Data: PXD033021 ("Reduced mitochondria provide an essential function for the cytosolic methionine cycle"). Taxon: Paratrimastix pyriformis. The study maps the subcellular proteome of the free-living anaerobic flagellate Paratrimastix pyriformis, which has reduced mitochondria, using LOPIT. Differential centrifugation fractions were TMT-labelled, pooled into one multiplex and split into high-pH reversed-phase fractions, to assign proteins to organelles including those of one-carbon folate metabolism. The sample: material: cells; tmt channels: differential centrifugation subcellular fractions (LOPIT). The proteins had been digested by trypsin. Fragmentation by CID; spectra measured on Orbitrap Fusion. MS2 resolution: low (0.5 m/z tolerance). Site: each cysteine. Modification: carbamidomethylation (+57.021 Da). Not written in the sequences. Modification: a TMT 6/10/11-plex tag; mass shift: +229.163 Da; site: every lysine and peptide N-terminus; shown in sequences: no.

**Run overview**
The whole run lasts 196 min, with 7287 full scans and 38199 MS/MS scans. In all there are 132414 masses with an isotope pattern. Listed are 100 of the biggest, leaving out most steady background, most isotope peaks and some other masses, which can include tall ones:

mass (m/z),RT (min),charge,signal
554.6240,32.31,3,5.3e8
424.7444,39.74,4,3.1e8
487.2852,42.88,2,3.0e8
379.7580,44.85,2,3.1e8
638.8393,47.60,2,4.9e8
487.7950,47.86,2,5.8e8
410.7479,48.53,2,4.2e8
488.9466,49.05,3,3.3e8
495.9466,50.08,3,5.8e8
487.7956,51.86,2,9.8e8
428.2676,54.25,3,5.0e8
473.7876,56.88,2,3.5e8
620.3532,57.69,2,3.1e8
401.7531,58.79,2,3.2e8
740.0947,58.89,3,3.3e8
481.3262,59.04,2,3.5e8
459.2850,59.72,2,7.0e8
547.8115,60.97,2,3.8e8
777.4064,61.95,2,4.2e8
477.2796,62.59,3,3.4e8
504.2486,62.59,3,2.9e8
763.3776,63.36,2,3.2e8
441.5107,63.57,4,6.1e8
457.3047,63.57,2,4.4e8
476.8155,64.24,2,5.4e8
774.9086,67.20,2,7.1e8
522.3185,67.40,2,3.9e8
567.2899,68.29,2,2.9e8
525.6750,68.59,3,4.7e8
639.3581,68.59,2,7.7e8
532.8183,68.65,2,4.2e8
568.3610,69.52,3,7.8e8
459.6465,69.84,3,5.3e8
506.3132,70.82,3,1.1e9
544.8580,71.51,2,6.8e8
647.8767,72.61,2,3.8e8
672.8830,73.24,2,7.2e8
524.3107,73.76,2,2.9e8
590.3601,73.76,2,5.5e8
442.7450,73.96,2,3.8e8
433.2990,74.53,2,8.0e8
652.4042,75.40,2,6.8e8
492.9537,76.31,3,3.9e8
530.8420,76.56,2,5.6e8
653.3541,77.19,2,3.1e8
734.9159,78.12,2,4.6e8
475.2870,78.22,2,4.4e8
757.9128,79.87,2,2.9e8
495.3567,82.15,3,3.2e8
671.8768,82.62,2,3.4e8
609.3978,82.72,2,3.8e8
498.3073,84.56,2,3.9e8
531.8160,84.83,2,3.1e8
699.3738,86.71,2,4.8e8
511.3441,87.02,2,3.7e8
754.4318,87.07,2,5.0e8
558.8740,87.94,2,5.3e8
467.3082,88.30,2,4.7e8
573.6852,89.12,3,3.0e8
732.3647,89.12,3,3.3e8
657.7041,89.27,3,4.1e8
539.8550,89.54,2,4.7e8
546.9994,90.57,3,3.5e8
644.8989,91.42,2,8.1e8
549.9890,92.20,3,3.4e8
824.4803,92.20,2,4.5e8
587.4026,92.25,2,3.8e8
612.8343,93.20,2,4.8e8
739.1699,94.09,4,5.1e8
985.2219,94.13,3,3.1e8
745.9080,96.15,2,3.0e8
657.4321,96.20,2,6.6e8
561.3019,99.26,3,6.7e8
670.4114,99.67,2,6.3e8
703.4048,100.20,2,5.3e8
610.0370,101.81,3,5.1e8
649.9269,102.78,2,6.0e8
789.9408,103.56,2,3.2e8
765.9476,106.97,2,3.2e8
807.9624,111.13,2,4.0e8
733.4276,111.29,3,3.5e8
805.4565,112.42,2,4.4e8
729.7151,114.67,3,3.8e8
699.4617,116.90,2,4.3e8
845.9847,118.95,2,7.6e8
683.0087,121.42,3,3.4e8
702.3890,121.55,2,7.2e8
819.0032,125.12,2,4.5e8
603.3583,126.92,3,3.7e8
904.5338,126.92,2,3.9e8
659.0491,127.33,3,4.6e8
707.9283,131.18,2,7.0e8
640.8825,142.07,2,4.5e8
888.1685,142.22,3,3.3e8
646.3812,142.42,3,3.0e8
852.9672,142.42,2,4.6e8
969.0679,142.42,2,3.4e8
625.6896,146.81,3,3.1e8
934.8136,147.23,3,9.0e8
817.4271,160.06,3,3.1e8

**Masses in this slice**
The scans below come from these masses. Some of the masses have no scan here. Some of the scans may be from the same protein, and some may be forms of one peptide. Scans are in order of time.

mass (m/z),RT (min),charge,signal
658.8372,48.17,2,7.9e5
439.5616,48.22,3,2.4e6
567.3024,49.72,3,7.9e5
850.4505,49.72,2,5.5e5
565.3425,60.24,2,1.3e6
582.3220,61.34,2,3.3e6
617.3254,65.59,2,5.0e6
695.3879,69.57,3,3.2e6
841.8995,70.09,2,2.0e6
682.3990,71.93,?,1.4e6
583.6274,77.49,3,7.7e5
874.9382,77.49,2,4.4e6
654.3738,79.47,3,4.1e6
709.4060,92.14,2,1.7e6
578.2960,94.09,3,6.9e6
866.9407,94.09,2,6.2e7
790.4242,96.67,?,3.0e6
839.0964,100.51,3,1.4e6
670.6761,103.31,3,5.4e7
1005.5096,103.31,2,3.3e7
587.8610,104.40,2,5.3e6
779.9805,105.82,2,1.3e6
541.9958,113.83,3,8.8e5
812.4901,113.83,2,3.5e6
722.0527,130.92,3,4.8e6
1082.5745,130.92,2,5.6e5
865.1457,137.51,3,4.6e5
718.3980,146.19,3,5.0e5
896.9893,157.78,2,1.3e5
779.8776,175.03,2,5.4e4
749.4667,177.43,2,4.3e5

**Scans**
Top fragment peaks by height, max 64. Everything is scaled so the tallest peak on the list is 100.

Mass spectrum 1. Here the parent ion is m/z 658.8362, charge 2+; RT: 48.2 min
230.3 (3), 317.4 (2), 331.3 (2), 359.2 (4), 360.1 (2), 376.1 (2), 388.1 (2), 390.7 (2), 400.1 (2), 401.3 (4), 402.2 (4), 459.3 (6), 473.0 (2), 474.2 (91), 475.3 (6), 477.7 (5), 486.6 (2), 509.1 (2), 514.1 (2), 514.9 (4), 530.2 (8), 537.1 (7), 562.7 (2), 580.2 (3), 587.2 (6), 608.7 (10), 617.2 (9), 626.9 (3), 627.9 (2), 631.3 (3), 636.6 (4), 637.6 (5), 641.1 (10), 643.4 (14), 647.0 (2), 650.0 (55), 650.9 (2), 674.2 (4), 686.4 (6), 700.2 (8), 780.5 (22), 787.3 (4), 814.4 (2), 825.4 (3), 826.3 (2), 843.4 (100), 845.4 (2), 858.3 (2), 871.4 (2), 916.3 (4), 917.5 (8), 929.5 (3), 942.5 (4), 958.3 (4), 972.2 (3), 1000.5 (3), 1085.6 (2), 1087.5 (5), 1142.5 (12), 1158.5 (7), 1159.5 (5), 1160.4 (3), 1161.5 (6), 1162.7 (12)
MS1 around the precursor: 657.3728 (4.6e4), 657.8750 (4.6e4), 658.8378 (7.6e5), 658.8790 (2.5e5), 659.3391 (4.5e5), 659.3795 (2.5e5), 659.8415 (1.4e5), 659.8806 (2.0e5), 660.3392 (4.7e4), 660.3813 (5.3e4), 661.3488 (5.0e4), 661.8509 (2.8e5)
Match: EDPEGNTLGR
P(correct): 0.99
Protein: Endoplasmin (PAPYR_2601, A0ABQ8UPP2)
Peaks accounted for:
  617.2 y6
  843.4 y8 +PE
  958.3 y9 +D
  359.2 b1 +E
  474.2 b2 +D
  700.2 b4 +PE
  871.4 b6 +GN
  1085.6 b8 +TL
  1142.5 b9 +G
  825.4 y8-H2O
  331.3 a1
  650.0 parent-H2O^2
  475.3 b2+i

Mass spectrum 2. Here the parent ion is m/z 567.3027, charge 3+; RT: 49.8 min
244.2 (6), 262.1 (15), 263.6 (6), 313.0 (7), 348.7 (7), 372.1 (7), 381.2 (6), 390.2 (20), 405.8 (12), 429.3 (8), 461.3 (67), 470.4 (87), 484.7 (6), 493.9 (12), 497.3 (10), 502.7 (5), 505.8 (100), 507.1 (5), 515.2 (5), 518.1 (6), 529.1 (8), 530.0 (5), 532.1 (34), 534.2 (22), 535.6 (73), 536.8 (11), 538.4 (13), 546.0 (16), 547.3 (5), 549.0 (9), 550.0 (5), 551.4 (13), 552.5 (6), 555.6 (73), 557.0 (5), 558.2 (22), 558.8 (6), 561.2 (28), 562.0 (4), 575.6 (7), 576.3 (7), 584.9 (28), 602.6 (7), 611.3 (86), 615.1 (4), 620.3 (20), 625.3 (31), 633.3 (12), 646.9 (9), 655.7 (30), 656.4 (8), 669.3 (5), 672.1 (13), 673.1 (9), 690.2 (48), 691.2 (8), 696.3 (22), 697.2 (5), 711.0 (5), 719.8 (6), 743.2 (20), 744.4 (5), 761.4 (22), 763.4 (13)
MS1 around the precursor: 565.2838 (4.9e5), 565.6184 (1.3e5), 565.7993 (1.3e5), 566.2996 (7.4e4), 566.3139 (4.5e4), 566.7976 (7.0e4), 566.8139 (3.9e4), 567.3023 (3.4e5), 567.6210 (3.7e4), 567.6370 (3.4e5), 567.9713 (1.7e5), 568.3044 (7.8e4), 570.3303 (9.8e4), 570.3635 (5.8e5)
Match: AGAPVANEAGTAAQSR
P(correct): 0.99
Protein: Uncharacterized protein (PAPYR_6547, A0ABQ8UF06)
Peaks accounted for:
  262.1 y2 +SR
  390.2 y3 +Q
  461.3 y4 +A
  532.1 y5 +A
  633.3 y6 +T
  690.2 y7 +G
  761.4 y8 +A
  381.2 y8^2
  502.7 y10^2 +NE
  538.4 y11^2 +A
  672.1 y14^2 +APV
  429.3 b3 +AGA
  625.3 b5 +PV
  696.3 b6 +A
  470.4 b8^2 +NE
  505.8 b9^2 +A
  534.2 b10^2 +G
  584.9 b11^2 +T
  620.3 b12^2 +A
  655.7 b13^2 +A
  763.4 b15^2 +QS
  611.3 b12-H2O^2
  646.9 b13-H2O^2
  691.2 y7+i
  697.2 b6+i

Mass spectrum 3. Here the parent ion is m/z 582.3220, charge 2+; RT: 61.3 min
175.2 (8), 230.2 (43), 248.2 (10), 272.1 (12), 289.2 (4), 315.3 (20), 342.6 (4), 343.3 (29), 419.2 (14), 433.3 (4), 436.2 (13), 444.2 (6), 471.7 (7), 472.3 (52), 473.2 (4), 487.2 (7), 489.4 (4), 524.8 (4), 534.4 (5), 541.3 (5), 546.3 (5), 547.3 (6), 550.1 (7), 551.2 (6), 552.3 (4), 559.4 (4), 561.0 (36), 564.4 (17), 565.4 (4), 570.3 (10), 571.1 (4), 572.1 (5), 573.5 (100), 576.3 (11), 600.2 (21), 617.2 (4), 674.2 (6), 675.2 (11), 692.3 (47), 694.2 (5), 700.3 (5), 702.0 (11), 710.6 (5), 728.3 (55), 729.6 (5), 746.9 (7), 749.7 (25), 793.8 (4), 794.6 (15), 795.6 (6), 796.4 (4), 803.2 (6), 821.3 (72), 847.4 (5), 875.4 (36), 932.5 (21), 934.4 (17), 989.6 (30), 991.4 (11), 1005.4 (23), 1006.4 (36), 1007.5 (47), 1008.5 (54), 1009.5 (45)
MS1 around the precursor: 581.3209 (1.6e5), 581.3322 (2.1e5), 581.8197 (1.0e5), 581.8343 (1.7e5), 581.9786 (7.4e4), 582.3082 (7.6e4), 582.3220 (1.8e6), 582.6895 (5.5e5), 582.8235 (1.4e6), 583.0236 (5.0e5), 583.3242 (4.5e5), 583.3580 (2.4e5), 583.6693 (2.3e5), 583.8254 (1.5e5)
Match: IEQQFGGR
P(correct): 0.99
Protein: RNA-binding protein 25 (PAPYR_11312, A0ABQ8U8Z2)
Peaks accounted for:
  175.2 y1 +R
  289.2 y3 +GG
  436.2 y4 +F
  564.4 y5 +Q
  692.3 y6 +Q
  821.3 y7 +E
  343.3 b1 +I
  472.3 b2 +E
  600.2 b3 +Q
  728.3 b4 +Q
  875.4 b5 +F
  932.5 b6 +G
  989.6 b7 +G
  272.1 y3-NH3
  419.2 y4-NH3
  546.3 y5-H2O
  547.3 y5-NH3
  675.2 y6-NH3
  803.2 y7-H2O
  315.3 a1
  444.2 a2
  573.5 parent-H2O^2
  473.2 b2+i
  565.4 y5+i

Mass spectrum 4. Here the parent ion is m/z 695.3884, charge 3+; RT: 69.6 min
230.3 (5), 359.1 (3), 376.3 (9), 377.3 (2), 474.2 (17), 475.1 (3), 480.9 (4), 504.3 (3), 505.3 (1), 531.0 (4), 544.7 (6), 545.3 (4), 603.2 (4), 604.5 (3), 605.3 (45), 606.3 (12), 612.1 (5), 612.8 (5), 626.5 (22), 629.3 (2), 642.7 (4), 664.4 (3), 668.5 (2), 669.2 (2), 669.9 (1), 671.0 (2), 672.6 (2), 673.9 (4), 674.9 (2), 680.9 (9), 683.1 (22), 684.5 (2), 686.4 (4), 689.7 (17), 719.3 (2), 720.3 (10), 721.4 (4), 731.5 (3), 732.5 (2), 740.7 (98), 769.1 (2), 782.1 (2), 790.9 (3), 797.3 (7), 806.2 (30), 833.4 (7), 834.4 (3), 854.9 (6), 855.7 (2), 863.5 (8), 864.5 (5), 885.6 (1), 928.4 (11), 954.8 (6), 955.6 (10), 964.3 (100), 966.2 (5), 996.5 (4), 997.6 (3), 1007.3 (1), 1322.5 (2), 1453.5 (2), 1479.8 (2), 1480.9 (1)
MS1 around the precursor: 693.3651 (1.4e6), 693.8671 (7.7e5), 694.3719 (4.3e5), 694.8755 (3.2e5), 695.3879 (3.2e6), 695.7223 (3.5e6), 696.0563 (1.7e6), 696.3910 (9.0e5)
Match: EDEKQYLDTQK
P(correct): 0.99
Protein: Endoplasmin (PAPYR_2601, A0ABQ8UPP2)
Peaks accounted for:
  376.3 y1 +K
  504.3 y2 +Q
  605.3 y3 +T
  720.3 y4 +D
  833.4 y5 +L
  996.5 y6 +Y
  806.2 y9^2 +EKQ
  863.5 y10^2 +D
  359.1 b1 +E
  474.2 b2 +D
  603.2 b3 +E
  480.9 b4^2 +K
  544.7 b5^2 +Q
  626.5 b6^2 +Y
  683.1 b7^2 +L
  740.7 b8^2 +D
  790.9 b9^2 +T
  673.9 b7-H2O^2
  689.7 parent-H2O^3
  377.3 y1+i
  475.1 b2+i
  606.3 y3+i
  721.4 y4+i
  834.4 y5+i
  997.6 y6+i

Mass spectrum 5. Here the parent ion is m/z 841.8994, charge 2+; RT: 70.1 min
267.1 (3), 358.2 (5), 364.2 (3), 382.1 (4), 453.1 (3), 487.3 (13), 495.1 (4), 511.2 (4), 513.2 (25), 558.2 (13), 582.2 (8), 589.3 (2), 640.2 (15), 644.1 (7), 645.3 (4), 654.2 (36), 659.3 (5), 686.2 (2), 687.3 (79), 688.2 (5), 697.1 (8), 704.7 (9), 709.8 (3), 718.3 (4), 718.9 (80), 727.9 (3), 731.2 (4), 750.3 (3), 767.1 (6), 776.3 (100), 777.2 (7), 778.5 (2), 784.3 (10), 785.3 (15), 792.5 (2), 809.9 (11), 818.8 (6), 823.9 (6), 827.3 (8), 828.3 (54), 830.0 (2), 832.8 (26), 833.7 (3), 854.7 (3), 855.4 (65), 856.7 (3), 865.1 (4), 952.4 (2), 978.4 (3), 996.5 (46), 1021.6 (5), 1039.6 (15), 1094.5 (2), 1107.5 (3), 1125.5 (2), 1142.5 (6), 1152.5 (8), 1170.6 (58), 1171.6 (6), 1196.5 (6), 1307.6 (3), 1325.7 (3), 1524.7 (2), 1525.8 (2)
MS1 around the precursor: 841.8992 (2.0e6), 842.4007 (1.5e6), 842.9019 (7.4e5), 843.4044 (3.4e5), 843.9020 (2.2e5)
Match: QEAEPAPSMHEDL
P(correct): 0.99
Protein: Endoplasmin (PAPYR_2601, A0ABQ8UPP2)
Peaks accounted for:
  513.2 y4
  644.1 y5 +M
  731.2 y6 +S
  828.3 y7 +P
  996.5 y9 +PA
  1125.5 y10 +E
  1196.5 y11 +A
  1325.7 y12 +E
  487.3 b2 +QE
  558.2 b3 +A
  687.3 b4 +E
  784.3 b5 +P
  855.4 b6 +A
  952.4 b7 +P
  1039.6 b8 +S
  1170.6 b9 +M
  718.9 b11^2 +HE
  776.3 b12^2 +D
  495.1 y4-H2O
  978.4 y9-H2O
  1107.5 y10-H2O
  1021.6 b8-H2O
  1152.5 b9-H2O
  659.3 a4
  827.3 a6
  1142.5 a9
  654.2 b10^2 or y12-H2O^2
  832.8 parent-H2O^2
  645.3 y5+i
  688.2 b4+i
  1171.6 b9+i

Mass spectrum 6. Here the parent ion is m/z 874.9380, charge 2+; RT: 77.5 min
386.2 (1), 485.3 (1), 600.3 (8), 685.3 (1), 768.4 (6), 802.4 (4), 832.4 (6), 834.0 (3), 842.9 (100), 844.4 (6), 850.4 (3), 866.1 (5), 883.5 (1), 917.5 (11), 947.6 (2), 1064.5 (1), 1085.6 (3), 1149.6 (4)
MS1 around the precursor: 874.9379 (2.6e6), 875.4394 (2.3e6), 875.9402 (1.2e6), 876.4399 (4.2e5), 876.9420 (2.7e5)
Match: GVVDSDDM[Oxidation]PLNVSR
P(correct): 0.90
Protein: Endoplasmin (PAPYR_2601, A0ABQ8UPP2)
Peaks accounted for:
  685.3 y6
  832.4 y7 +M[Oxidation]
  947.6 y8 +D
  1149.6 y10 +SD
  386.2 b2 +GV
  485.3 b3 +V
  600.3 b4 +D
  802.4 b6 +SD
  917.5 b7 +D
  1064.5 b8 +M[Oxidation]
  866.1 parent-H2O^2

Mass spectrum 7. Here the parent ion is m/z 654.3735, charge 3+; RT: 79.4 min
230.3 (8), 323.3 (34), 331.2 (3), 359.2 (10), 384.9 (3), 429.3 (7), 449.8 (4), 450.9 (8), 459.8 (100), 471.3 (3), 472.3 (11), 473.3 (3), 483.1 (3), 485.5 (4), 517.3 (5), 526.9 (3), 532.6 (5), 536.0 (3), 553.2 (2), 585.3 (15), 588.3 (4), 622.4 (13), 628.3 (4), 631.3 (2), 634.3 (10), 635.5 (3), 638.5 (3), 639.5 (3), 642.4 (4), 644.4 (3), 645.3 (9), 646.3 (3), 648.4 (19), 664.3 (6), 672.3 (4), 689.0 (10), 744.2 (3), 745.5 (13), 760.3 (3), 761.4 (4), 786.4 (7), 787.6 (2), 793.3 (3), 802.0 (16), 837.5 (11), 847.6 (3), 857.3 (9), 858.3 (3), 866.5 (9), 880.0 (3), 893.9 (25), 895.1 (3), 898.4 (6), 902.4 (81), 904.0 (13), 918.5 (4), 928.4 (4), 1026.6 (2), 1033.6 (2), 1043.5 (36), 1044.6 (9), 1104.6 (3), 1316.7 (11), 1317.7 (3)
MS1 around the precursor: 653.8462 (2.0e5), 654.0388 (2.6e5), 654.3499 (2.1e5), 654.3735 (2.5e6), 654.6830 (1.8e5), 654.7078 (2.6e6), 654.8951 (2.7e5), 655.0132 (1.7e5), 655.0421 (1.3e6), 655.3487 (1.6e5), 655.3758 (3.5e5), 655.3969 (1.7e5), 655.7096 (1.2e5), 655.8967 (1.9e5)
Match: EIISNAADASDKIR
P(correct): 0.99
Protein: Endoplasmin (PAPYR_2601, A0ABQ8UPP2)
Peaks accounted for:
  323.3 y3^2 +KIR
  760.3 y4 +D
  847.6 y5 +S
  918.5 y6 +A
  1033.6 y7 +D
  517.3 y7^2
  1104.6 y8 +A
  588.3 y9^2 +A
  689.0 y11^2 +SN
  745.5 y12^2 +I
  802.0 y13^2 +I
  359.2 b1 +E
  472.3 b2 +I
  585.3 b3 +I
  672.3 b4 +S
  786.4 b5 +N
  857.3 b6 +A
  928.4 b7 +A
  1043.5 b8 +D
  1316.7 b11 +ASD
  837.5 b12^2 +K
  893.9 b13^2 +I
  331.2 a1
  644.4 a4
  459.8 y11^3 or y6^2
  645.3 y10^2 or y3
  648.4 parent-H2O^3
  473.3 b2+i
  787.6 b5+i
  858.3 b6+i
  1044.6 b8+i
  1317.7 b11+i

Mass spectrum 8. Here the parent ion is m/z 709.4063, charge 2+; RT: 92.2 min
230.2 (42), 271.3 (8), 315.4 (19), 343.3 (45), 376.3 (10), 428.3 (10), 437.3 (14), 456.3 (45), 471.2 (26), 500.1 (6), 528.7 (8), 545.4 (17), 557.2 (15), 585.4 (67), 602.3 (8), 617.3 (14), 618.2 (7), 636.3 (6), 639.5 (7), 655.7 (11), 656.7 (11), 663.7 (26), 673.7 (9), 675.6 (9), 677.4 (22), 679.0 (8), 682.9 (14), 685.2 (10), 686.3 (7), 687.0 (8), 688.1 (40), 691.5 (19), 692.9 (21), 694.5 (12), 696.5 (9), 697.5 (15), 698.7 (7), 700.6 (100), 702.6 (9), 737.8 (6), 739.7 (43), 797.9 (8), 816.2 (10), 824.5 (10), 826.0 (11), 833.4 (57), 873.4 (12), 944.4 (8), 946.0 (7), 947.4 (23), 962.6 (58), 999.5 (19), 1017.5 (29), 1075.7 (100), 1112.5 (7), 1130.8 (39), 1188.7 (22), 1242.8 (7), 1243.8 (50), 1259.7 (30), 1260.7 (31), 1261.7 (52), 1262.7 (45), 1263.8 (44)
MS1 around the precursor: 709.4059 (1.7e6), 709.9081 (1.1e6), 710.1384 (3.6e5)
Match: LLEQCGSIIR
P(correct): 0.99
Protein: RNA-binding protein 25 (PAPYR_11312, A0ABQ8U8Z2)
Peaks accounted for:
  545.4 y5
  833.4 y7 +QC
  962.6 y8 +E
  1075.7 y9 +L
  343.3 b1 +L
  456.3 b2 +L
  585.4 b3 +E
  873.4 b5 +QC
  1017.5 b7 +GS
  1130.8 b8 +I
  1243.8 b9 +I
  471.2 y4-NH3
  944.4 y8-H2O
  696.5 b4-NH3
  999.5 b7-H2O
  1112.5 b8-H2O
  315.4 a1
  428.3 a2
  557.2 a3
  700.6 parent-H2O^2

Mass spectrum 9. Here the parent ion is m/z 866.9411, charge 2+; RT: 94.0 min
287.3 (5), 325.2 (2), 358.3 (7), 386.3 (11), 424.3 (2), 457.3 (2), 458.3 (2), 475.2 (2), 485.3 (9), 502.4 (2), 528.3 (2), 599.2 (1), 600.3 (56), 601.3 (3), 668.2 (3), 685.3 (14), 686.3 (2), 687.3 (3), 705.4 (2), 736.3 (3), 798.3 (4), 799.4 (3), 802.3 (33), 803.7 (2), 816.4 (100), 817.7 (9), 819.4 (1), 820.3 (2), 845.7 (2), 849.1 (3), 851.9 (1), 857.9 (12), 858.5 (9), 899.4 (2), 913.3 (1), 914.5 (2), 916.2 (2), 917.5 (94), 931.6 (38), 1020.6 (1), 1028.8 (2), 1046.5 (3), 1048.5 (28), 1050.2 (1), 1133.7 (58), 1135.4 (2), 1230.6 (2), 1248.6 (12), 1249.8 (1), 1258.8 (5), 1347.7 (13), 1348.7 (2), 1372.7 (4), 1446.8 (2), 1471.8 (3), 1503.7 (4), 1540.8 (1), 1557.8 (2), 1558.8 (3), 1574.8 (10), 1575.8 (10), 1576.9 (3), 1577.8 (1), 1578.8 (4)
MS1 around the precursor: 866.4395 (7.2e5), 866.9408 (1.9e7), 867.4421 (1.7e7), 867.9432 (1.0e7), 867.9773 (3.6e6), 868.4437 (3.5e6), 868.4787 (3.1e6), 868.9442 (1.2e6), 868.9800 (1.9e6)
Against scan 6, the neutral mass is about 15.99 Da lighter. Recurring here: that scan's b2, b3, b4, b6, b7 and y6. Shifted by that mass: scan 6's b8 to 1048.5, y7 to 816.4, y8 to 931.6, y10 to 1133.7.
Match: GVVDSDDMPLNVSR
P(correct): 0.99
Protein: Endoplasmin (PAPYR_2601, A0ABQ8UPP2)
Peaks accounted for:
  685.3 y6
  816.4 y7 +M
  931.6 y8 +D
  1046.5 y9 +D
  1133.7 y10 +S
  1248.6 y11 +D
  1347.7 y12 +V
  287.3 b1 +G
  386.3 b2 +V
  485.3 b3 +V
  600.3 b4 +D
  687.3 b5 +S
  802.3 b6 +D
  917.5 b7 +D
  1048.5 b8 +M
  1258.8 b10 +PL
  1372.7 b11 +N
  1471.8 b12 +V
  1558.8 b13 +S
  798.3 y7-H2O
  358.3 a2
  857.9 parent-H2O^2
  601.3 b4+i
  686.3 y6+i
  1249.8 y11+i
  1348.7 y12+i

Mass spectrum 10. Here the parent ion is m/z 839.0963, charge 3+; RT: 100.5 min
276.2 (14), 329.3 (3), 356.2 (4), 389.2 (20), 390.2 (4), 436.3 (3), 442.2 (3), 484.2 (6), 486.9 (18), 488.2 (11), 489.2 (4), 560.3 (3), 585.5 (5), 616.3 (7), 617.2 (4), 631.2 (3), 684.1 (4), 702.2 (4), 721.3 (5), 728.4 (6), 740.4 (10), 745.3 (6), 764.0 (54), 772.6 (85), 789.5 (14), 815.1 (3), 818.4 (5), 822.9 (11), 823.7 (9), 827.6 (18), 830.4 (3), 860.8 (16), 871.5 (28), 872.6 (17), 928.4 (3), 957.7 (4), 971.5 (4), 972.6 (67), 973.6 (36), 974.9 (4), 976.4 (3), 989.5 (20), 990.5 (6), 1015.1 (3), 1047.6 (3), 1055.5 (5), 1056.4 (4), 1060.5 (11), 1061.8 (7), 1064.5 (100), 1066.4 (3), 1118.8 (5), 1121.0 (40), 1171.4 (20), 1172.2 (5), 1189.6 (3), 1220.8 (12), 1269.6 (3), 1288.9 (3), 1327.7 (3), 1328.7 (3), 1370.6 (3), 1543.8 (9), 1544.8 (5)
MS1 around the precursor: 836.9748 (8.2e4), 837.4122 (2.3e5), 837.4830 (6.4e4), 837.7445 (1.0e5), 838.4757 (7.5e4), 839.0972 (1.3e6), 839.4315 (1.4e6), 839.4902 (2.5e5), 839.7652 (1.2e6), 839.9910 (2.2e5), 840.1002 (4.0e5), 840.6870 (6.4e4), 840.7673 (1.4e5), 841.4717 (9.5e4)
Match: VLSENVTPEEQAEDEQVLTR
P(correct): 0.99
Protein: RNA-binding protein 25 (PAPYR_11312, A0ABQ8U8Z2)
Peaks accounted for:
  276.2 y2 +TR
  389.2 y3 +L
  488.2 y4 +V
  616.3 y5 +Q
  745.3 y6 +E
  989.5 y8 +ED
  1060.5 y9 +A
  1543.8 y13
  772.6 y13^2
  822.9 y14^2 +T
  329.3 b1 +V
  442.2 b2 +L
  871.5 b6
  972.6 b7 +T
  486.9 b7^2
  1327.7 b10 +PEE
  764.0 b12^2 +QA
  1064.5 b17^2
  1121.0 b18^2 +L
  1171.4 b19^2 +T
  971.5 y8-H2O
  390.2 y3+i
  489.2 y4+i
  617.2 y5+i
  973.6 b7+i
  990.5 y8+i
  1328.7 b10+i
  1544.8 y13+i

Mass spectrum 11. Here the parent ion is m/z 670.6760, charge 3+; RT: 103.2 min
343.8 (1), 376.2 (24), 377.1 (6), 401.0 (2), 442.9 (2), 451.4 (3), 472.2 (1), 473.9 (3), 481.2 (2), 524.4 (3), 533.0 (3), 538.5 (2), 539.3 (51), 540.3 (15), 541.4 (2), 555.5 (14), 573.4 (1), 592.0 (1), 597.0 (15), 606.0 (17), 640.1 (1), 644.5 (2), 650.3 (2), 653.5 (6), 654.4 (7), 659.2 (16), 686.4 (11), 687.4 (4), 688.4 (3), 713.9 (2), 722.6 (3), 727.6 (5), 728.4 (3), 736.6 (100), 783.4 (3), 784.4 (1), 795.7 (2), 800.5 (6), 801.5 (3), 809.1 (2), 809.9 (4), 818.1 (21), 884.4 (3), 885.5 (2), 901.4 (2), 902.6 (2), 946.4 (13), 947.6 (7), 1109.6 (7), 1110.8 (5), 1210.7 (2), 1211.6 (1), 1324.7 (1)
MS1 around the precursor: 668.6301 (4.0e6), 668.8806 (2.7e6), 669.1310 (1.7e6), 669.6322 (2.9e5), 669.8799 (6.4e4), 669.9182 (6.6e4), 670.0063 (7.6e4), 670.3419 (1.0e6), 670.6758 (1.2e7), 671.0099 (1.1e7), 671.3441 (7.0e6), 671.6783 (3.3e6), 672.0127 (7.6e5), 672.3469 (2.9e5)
Match: EITDEEYTNFYK
P(correct): 0.99
Protein: Endoplasmin (PAPYR_2601, A0ABQ8UPP2)
Peaks accounted for:
  376.2 y1 +K
  539.3 y2 +Y
  686.4 y3 +F
  800.5 y4 +N
  401.0 y4^2
  451.4 y5^2 +T
  533.0 y6^2 +Y
  573.4 b3 +EIT
  688.4 b4 +D
  946.4 b6 +EE
  473.9 b6^2
  1109.6 b7 +Y
  555.5 b7^2
  1210.7 b8 +T
  606.0 b8^2
  736.6 b10^2 +NF
  818.1 b11^2 +Y
  783.4 y4-NH3
  884.4 y5-NH3
  597.0 b8-H2O^2 or y7^2
  377.1 y1+i
  540.3 y2+i
  687.4 y3+i
  784.4 y4-NH3+i
  801.5 y4+i
  885.5 y5-NH3+i
  947.6 b6+i
  1211.6 b8+i

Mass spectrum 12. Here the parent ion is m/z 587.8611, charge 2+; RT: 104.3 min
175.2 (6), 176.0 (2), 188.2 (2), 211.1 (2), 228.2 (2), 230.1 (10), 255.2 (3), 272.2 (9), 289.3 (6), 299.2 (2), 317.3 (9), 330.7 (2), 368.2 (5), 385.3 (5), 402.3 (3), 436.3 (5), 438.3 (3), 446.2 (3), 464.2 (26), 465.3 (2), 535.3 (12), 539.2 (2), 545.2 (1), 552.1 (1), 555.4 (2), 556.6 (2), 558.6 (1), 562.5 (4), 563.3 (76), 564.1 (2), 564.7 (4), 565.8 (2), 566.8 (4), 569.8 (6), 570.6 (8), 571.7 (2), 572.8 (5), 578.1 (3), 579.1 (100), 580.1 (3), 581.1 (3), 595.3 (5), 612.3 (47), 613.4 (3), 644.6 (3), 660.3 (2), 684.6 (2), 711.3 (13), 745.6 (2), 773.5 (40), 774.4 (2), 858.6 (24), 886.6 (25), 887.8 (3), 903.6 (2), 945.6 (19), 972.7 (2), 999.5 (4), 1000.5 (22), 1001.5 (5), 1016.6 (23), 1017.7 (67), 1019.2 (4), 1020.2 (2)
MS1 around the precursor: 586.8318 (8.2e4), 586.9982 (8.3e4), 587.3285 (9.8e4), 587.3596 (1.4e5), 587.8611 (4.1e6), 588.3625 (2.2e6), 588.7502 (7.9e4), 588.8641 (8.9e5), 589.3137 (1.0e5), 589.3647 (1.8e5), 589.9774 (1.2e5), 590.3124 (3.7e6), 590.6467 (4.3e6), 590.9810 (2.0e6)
Match: SFVPLLNR
P(correct): 0.50
Close rivals: SFVPLINR (prob. 0.50)
Protein: Uncharacterized protein (PAPYR_6547, A0ABQ8UF06)
Peaks accounted for, taking the likeliest candidate:
  175.2 y1 +R
  402.3 y3 +LN
  612.3 y5 +PL
  711.3 y6 +V
  858.6 y7 +F
  317.3 b1 +S
  464.2 b2 +F
  563.3 b3 +V
  773.5 b5 +PL
  886.6 b6 +L
  1000.5 b7 +N
  272.2 y2-NH3
  385.3 y3-NH3
  595.3 y5-NH3
  446.2 b2-H2O
  436.3 a2
  535.3 a3
  579.1 parent-H2O^2
  465.3 b2+i
  613.4 y5+i
  774.4 b5+i
  887.8 b6+i
  1001.5 b7+i

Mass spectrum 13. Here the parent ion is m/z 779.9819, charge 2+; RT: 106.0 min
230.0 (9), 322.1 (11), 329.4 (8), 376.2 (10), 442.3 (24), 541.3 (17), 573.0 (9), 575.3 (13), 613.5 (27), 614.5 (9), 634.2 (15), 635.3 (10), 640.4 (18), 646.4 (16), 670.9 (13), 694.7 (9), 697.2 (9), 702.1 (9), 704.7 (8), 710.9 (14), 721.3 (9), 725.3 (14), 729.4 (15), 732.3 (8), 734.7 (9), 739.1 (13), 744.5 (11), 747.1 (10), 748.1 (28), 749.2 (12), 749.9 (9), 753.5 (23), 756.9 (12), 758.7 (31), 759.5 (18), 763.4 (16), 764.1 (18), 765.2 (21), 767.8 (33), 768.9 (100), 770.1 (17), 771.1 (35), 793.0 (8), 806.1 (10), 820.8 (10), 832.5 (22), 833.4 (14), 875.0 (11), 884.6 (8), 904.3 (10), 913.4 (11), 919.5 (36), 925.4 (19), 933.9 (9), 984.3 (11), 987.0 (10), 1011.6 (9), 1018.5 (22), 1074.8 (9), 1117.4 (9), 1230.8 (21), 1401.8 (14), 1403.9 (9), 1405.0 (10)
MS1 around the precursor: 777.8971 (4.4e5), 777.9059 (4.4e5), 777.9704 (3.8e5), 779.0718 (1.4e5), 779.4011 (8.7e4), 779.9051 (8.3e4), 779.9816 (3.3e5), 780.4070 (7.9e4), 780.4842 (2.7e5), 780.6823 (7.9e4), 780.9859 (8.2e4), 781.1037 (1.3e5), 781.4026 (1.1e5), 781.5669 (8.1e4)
Match: no confident match

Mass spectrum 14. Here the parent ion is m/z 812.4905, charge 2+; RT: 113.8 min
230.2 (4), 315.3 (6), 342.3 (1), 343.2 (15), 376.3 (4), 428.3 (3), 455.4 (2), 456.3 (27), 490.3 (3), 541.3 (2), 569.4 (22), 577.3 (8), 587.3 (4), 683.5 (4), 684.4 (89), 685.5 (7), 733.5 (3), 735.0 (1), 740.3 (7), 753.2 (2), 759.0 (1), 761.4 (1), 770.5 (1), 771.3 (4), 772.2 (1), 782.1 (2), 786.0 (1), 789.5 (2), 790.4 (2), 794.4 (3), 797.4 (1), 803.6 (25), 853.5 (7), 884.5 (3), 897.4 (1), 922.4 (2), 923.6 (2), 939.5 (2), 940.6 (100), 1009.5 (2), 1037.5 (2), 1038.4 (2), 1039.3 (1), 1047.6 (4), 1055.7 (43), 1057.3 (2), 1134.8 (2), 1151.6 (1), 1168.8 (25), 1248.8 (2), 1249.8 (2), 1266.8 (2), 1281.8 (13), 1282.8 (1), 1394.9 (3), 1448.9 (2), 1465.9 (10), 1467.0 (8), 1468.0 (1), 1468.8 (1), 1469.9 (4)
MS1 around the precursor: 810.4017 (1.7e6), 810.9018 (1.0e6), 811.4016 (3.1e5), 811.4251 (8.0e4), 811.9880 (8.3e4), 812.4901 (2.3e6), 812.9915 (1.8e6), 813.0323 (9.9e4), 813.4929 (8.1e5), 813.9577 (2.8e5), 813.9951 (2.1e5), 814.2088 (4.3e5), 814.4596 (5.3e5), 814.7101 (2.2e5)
Match: LIIN[Deamidated]SLYSNK
P(correct): 0.99
Protein: Endoplasmin (PAPYR_2601, A0ABQ8UPP2)
Peaks accounted for:
  376.3 y1 +K
  490.3 y2 +N
  577.3 y3 +S
  740.3 y4 +Y
  853.5 y5 +L
  940.6 y6 +S
  1055.7 y7 +N[Deamidated]
  1168.8 y8 +I
  1281.8 y9 +I
  343.2 b1 +L
  456.3 b2 +I
  569.4 b3 +I
  684.4 b4 +N[Deamidated]
  771.3 b5 +S
  884.5 b6 +L
  1047.6 b7 +Y
  1248.8 b9 +SN
  922.4 y6-H2O
  1037.5 y7-H2O
  315.3 a1
  428.3 a2
  541.3 a3
  803.6 parent-H2O^2
  685.5 b4+i
  772.2 b5+i
  1282.8 y9+i

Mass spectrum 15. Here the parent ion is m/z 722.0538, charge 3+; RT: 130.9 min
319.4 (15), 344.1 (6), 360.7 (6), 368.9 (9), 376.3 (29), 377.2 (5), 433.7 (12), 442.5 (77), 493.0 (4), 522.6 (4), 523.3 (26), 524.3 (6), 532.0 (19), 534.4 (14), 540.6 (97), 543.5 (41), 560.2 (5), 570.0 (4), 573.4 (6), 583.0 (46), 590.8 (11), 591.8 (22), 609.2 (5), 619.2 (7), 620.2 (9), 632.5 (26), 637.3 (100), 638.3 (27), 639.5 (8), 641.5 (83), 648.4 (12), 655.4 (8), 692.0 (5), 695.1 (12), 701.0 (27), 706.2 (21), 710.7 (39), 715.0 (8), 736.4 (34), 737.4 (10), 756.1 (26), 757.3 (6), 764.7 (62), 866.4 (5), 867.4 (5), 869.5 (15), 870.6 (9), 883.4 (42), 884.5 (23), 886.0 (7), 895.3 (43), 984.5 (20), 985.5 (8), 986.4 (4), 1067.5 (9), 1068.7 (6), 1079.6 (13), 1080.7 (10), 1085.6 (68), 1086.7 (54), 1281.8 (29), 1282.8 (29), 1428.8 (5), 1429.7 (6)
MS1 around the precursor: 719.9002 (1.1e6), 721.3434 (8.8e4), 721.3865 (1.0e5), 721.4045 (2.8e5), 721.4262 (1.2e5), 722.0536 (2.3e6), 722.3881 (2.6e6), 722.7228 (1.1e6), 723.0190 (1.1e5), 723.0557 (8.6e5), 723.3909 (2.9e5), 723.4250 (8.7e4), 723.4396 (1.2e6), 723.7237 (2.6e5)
Match: YSEFLDTPVFVNM[Oxidation]K
P(correct): 0.99
Protein: Endoplasmin (PAPYR_2601, A0ABQ8UPP2)
Peaks accounted for:
  376.3 y1 +K
  523.3 y2 +M[Oxidation]
  637.3 y3 +N
  319.4 y3^2
  736.4 y4 +V
  368.9 y4^2
  883.4 y5 +F
  442.5 y5^2
  1079.6 y7 +PV
  540.6 y7^2
  590.8 y8^2 +T
  648.4 y9^2 +D
  609.2 b3 +YSE
  869.5 b5 +FL
  984.5 b6 +D
  1085.6 b7 +T
  543.5 b7^2
  591.8 b8^2 +P
  1281.8 b9 +V
  641.5 b9^2
  1428.8 b10 +F
  715.0 b10^2
  764.7 b11^2 +V
  895.3 b13^2 +NM[Oxidation]
  620.2 y3-NH3
  866.4 y5-NH3
  1067.5 b7-H2O
  534.4 b7-H2O^2
  583.0 b8-H2O^2
  632.5 b9-H2O^2
  886.0 b13-H2O^2
  377.2 y1+i
  524.3 y2+i
  638.3 y3+i
  737.4 y4+i
  870.6 b5+i
  884.5 y5+i
  985.5 b6+i
  1068.7 b7-H2O+i
  1080.7 y7+i
  1086.7 b7+i
  1282.8 b9+i

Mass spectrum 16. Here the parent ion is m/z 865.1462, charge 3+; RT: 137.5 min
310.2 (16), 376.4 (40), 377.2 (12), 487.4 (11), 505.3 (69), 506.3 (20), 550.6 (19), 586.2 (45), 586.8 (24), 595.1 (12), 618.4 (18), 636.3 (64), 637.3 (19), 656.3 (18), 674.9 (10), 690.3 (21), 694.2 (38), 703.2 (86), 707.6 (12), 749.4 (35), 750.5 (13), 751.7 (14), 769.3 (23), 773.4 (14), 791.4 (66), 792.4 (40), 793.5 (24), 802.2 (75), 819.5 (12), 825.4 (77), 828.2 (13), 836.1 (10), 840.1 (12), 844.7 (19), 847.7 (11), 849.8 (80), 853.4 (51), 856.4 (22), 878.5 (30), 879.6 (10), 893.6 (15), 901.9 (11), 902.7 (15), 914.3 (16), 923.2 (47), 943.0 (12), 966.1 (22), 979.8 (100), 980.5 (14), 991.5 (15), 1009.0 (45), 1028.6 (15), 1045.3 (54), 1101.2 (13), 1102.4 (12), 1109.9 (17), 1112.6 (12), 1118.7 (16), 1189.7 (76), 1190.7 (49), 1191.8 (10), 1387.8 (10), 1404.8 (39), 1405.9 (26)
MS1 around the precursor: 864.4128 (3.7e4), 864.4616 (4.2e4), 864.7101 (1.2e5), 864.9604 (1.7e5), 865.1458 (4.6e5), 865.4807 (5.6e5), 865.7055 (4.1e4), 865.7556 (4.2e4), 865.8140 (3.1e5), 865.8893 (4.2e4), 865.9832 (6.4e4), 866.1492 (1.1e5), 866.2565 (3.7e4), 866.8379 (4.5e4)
Match: AILYTPETAPTNTLELMEK
P(correct): 0.99
Protein: Endoplasmin (PAPYR_2601, A0ABQ8UPP2)
Peaks accounted for:
  376.4 y1 +K
  505.3 y2 +E
  636.3 y3 +M
  749.4 y4 +L
  878.5 y5 +E
  991.5 y6 +L
  1404.8 y10
  703.2 y10^2
  853.4 y13^2 +ETA
  901.9 y14^2 +P
  690.3 b4
  791.4 b5 +T
  1118.7 b8 +PET
  1189.7 b9 +A
  1387.8 b11 +PT
  751.7 b12^2 +N
  802.2 b13^2 +T
  923.2 b15^2 +LE
  979.8 b16^2 +L
  1045.3 b17^2 +M
  1109.9 b18^2 +E
  618.4 y3-H2O
  773.4 b5-H2O
  377.2 y1+i
  506.3 y2+i
  637.3 y3+i
  750.5 y4+i
  792.4 b5+i
  879.6 y5+i
  1190.7 b9+i
  1405.9 y10+i

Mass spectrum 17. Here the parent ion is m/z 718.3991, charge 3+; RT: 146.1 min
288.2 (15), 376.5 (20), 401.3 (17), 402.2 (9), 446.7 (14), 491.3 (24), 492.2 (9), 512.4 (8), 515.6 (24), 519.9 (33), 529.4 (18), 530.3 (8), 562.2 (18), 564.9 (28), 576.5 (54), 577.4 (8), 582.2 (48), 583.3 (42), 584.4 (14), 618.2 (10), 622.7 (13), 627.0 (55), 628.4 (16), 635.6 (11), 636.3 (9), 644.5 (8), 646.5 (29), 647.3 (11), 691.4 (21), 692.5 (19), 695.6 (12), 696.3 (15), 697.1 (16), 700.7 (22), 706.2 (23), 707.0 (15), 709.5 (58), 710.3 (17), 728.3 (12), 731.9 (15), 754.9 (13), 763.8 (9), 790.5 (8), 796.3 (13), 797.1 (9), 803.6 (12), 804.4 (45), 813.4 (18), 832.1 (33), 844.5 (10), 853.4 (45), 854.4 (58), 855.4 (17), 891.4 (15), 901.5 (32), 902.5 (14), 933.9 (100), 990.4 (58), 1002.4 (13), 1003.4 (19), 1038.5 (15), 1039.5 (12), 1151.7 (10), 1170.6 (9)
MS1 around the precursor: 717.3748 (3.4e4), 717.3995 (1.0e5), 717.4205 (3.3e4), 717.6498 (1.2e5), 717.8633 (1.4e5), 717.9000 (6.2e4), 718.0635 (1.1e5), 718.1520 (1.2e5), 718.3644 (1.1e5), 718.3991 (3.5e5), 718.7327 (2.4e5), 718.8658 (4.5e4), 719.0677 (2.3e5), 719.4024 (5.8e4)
Match: AQADIYFITGESVQLLR
P(correct): 0.99
Protein: Endoplasmin (PAPYR_2601, A0ABQ8UPP2)
Peaks accounted for:
  288.2 y2 +LR
  401.3 y3 +L
  529.4 y4 +Q
  628.4 y5 +V
  844.5 y7 +ES
  901.5 y8 +G
  1002.4 y9 +T
  728.3 b5
  891.4 b6 +Y
  1038.5 b7 +F
  519.9 b7^2
  1151.7 b8 +I
  576.5 b8^2
  627.0 b9^2 +T
  933.9 b15^2
  990.4 b16^2 +L
  646.5 b10-H2O^2
  530.3 y4+i
  902.5 y8+i
  1039.5 b7+i

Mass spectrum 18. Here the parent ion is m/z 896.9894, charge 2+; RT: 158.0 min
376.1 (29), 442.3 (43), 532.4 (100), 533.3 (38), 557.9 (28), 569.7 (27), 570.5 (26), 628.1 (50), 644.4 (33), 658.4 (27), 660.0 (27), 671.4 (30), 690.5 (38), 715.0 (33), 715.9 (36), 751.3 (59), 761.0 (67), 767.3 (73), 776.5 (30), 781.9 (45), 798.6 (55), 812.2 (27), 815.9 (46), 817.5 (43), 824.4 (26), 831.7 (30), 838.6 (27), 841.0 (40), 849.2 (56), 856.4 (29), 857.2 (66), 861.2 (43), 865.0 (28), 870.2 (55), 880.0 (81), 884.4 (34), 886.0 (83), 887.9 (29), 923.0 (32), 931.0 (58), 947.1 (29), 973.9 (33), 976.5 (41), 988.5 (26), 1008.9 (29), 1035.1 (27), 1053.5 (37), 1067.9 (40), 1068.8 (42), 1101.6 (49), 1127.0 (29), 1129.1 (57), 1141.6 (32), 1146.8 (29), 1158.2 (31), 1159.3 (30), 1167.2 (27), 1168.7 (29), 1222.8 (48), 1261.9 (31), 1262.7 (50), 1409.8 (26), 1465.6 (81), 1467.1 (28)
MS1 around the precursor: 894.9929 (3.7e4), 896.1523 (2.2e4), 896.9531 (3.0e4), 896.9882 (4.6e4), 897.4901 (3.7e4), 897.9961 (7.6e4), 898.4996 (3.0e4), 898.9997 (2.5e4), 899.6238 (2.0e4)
Match: VLIADEFEDFLPR
P(correct): 0.90
Protein: Endoplasmin (PAPYR_2601, A0ABQ8UPP2)
Peaks accounted for:
  532.4 y4
  776.5 y6 +ED
  442.3 b2 +VL
  1146.8 b8
  887.9 parent-H2O^2
  533.3 y4+i

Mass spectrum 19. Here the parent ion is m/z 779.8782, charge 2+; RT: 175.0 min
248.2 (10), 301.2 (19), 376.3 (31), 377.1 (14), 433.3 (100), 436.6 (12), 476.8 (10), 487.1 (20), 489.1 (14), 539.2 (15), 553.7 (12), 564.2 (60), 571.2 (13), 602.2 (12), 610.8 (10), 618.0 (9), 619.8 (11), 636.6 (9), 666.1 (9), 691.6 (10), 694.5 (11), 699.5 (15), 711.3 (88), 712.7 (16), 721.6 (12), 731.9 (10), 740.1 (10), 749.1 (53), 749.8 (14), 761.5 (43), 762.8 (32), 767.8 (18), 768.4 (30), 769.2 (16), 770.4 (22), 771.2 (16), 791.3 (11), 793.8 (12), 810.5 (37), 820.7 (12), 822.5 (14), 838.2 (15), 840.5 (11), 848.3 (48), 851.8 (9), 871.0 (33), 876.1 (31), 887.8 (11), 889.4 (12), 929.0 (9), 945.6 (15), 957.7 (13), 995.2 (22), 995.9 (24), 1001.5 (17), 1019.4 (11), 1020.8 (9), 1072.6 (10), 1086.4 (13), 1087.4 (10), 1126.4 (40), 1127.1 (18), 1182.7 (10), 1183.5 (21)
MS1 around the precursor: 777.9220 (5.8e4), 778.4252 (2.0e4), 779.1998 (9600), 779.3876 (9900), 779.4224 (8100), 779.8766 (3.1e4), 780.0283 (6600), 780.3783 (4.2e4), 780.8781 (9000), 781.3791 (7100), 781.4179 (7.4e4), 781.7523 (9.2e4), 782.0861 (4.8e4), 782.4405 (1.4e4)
Match: not identified

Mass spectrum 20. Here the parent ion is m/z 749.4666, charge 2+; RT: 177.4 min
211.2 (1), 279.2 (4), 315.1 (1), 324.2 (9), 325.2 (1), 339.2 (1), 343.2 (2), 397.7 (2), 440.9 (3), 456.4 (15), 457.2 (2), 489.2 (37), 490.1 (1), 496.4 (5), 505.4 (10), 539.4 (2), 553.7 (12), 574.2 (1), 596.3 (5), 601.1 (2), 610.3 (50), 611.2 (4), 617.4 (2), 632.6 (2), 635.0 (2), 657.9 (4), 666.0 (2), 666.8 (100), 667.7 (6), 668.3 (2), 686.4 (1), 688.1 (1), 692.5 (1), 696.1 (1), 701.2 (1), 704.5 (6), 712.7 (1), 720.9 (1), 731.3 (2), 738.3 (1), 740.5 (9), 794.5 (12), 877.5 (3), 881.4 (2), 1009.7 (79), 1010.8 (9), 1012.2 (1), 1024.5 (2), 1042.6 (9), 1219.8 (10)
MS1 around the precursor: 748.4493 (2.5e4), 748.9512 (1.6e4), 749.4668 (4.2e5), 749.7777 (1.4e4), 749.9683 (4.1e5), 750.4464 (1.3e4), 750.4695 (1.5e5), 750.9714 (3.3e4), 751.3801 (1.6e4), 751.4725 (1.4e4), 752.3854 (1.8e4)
Match: LLPLQSQPILF
P(correct): 0.99
Protein: Flagellar associated protein (PAPYR_9292, A0ABQ8UAC4)
Peaks accounted for:
  279.2 y2 +LF
  489.2 y4 +PI
  617.4 y5 +Q
  704.5 y6 +S
  1042.6 y9 +PLQ
  343.2 b1 +L
  456.4 b2 +L
  794.5 b5 +PLQ
  1009.7 b7 +SQ
  1219.8 b9 +PI
  740.5 parent-H2O^2
  490.1 y4+i
  1010.8 b7+i

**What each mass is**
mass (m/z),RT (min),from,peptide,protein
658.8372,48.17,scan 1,EDPEGNTLGR,Endoplasmin (A0ABQ8UPP2)
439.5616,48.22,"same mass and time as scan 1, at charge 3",EDPEGNTLGR,Endoplasmin (A0ABQ8UPP2)
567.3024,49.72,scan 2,AGAPVANEAGTAAQSR,Uncharacterized protein (A0ABQ8UF06)
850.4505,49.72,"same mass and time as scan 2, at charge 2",AGAPVANEAGTAAQSR,Uncharacterized protein (A0ABQ8UF06)
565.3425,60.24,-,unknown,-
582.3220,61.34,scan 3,IEQQFGGR,RNA-binding protein 25 (A0ABQ8U8Z2)
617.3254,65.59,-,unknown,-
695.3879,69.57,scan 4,EDEKQYLDTQK,Endoplasmin (A0ABQ8UPP2)
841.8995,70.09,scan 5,QEAEPAPSMHEDL,Endoplasmin (A0ABQ8UPP2)
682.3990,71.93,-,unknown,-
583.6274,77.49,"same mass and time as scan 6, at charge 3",GVVDSDDM[Oxidation]PLNVSR,Endoplasmin (A0ABQ8UPP2)
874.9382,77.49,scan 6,GVVDSDDM[Oxidation]PLNVSR,Endoplasmin (A0ABQ8UPP2)
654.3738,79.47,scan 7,EIISNAADASDKIR,Endoplasmin (A0ABQ8UPP2)
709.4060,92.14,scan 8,LLEQCGSIIR,RNA-binding protein 25 (A0ABQ8U8Z2)
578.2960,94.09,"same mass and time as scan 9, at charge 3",GVVDSDDMPLNVSR,Endoplasmin (A0ABQ8UPP2)
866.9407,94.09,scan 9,GVVDSDDMPLNVSR,Endoplasmin (A0ABQ8UPP2)
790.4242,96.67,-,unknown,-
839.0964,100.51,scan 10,VLSENVTPEEQAEDEQVLTR,RNA-binding protein 25 (A0ABQ8U8Z2)
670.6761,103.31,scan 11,EITDEEYTNFYK,Endoplasmin (A0ABQ8UPP2)
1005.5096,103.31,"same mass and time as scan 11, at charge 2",EITDEEYTNFYK,Endoplasmin (A0ABQ8UPP2)
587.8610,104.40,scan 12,SFVPLLNR (I or L uncertain),Uncharacterized protein (A0ABQ8UF06)
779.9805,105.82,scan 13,unknown,-
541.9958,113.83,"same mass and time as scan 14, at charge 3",LIIN[Deamidated]SLYSNK,Endoplasmin (A0ABQ8UPP2)
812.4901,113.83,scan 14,LIIN[Deamidated]SLYSNK,Endoplasmin (A0ABQ8UPP2)
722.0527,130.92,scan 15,YSEFLDTPVFVNM[Oxidation]K,Endoplasmin (A0ABQ8UPP2)
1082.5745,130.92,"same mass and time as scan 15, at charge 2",YSEFLDTPVFVNM[Oxidation]K,Endoplasmin (A0ABQ8UPP2)
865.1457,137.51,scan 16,AILYTPETAPTNTLELMEK,Endoplasmin (A0ABQ8UPP2)
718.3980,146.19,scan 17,AQADIYFITGESVQLLR,Endoplasmin (A0ABQ8UPP2)
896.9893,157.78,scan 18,VLIADEFEDFLPR,Endoplasmin (A0ABQ8UPP2)
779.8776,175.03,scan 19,unknown,-
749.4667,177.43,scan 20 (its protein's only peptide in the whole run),LLPLQSQPILF,Flagellar associated protein (A0ABQ8UAC4) (rests on one peptide)

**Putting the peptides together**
- Scans 1, 4, 5, 6, 7, 9, 11, 14, 15, 16, 17 and 18: 11 peptides of Endoplasmin (PAPYR_2601, A0ABQ8UPP2). These scans cover residues 40-49, 55-68, 184-193, 203-213, 265-278, 353-364, 378-396, 407-419, 426-439, 528-544 and 694-706 of its 706 residues.
- Scans 2 and 12: 2 peptides of Uncharacterized protein (PAPYR_6547, A0ABQ8UF06). These scans cover residues 121-128 and 768-783 of its 1168 residues.
- Scans 3, 8 and 10: 3 peptides of RNA-binding protein 25 (PAPYR_11312, A0ABQ8U8Z2). These scans cover residues 64-73, 151-170 and 265-272 of its 594 residues.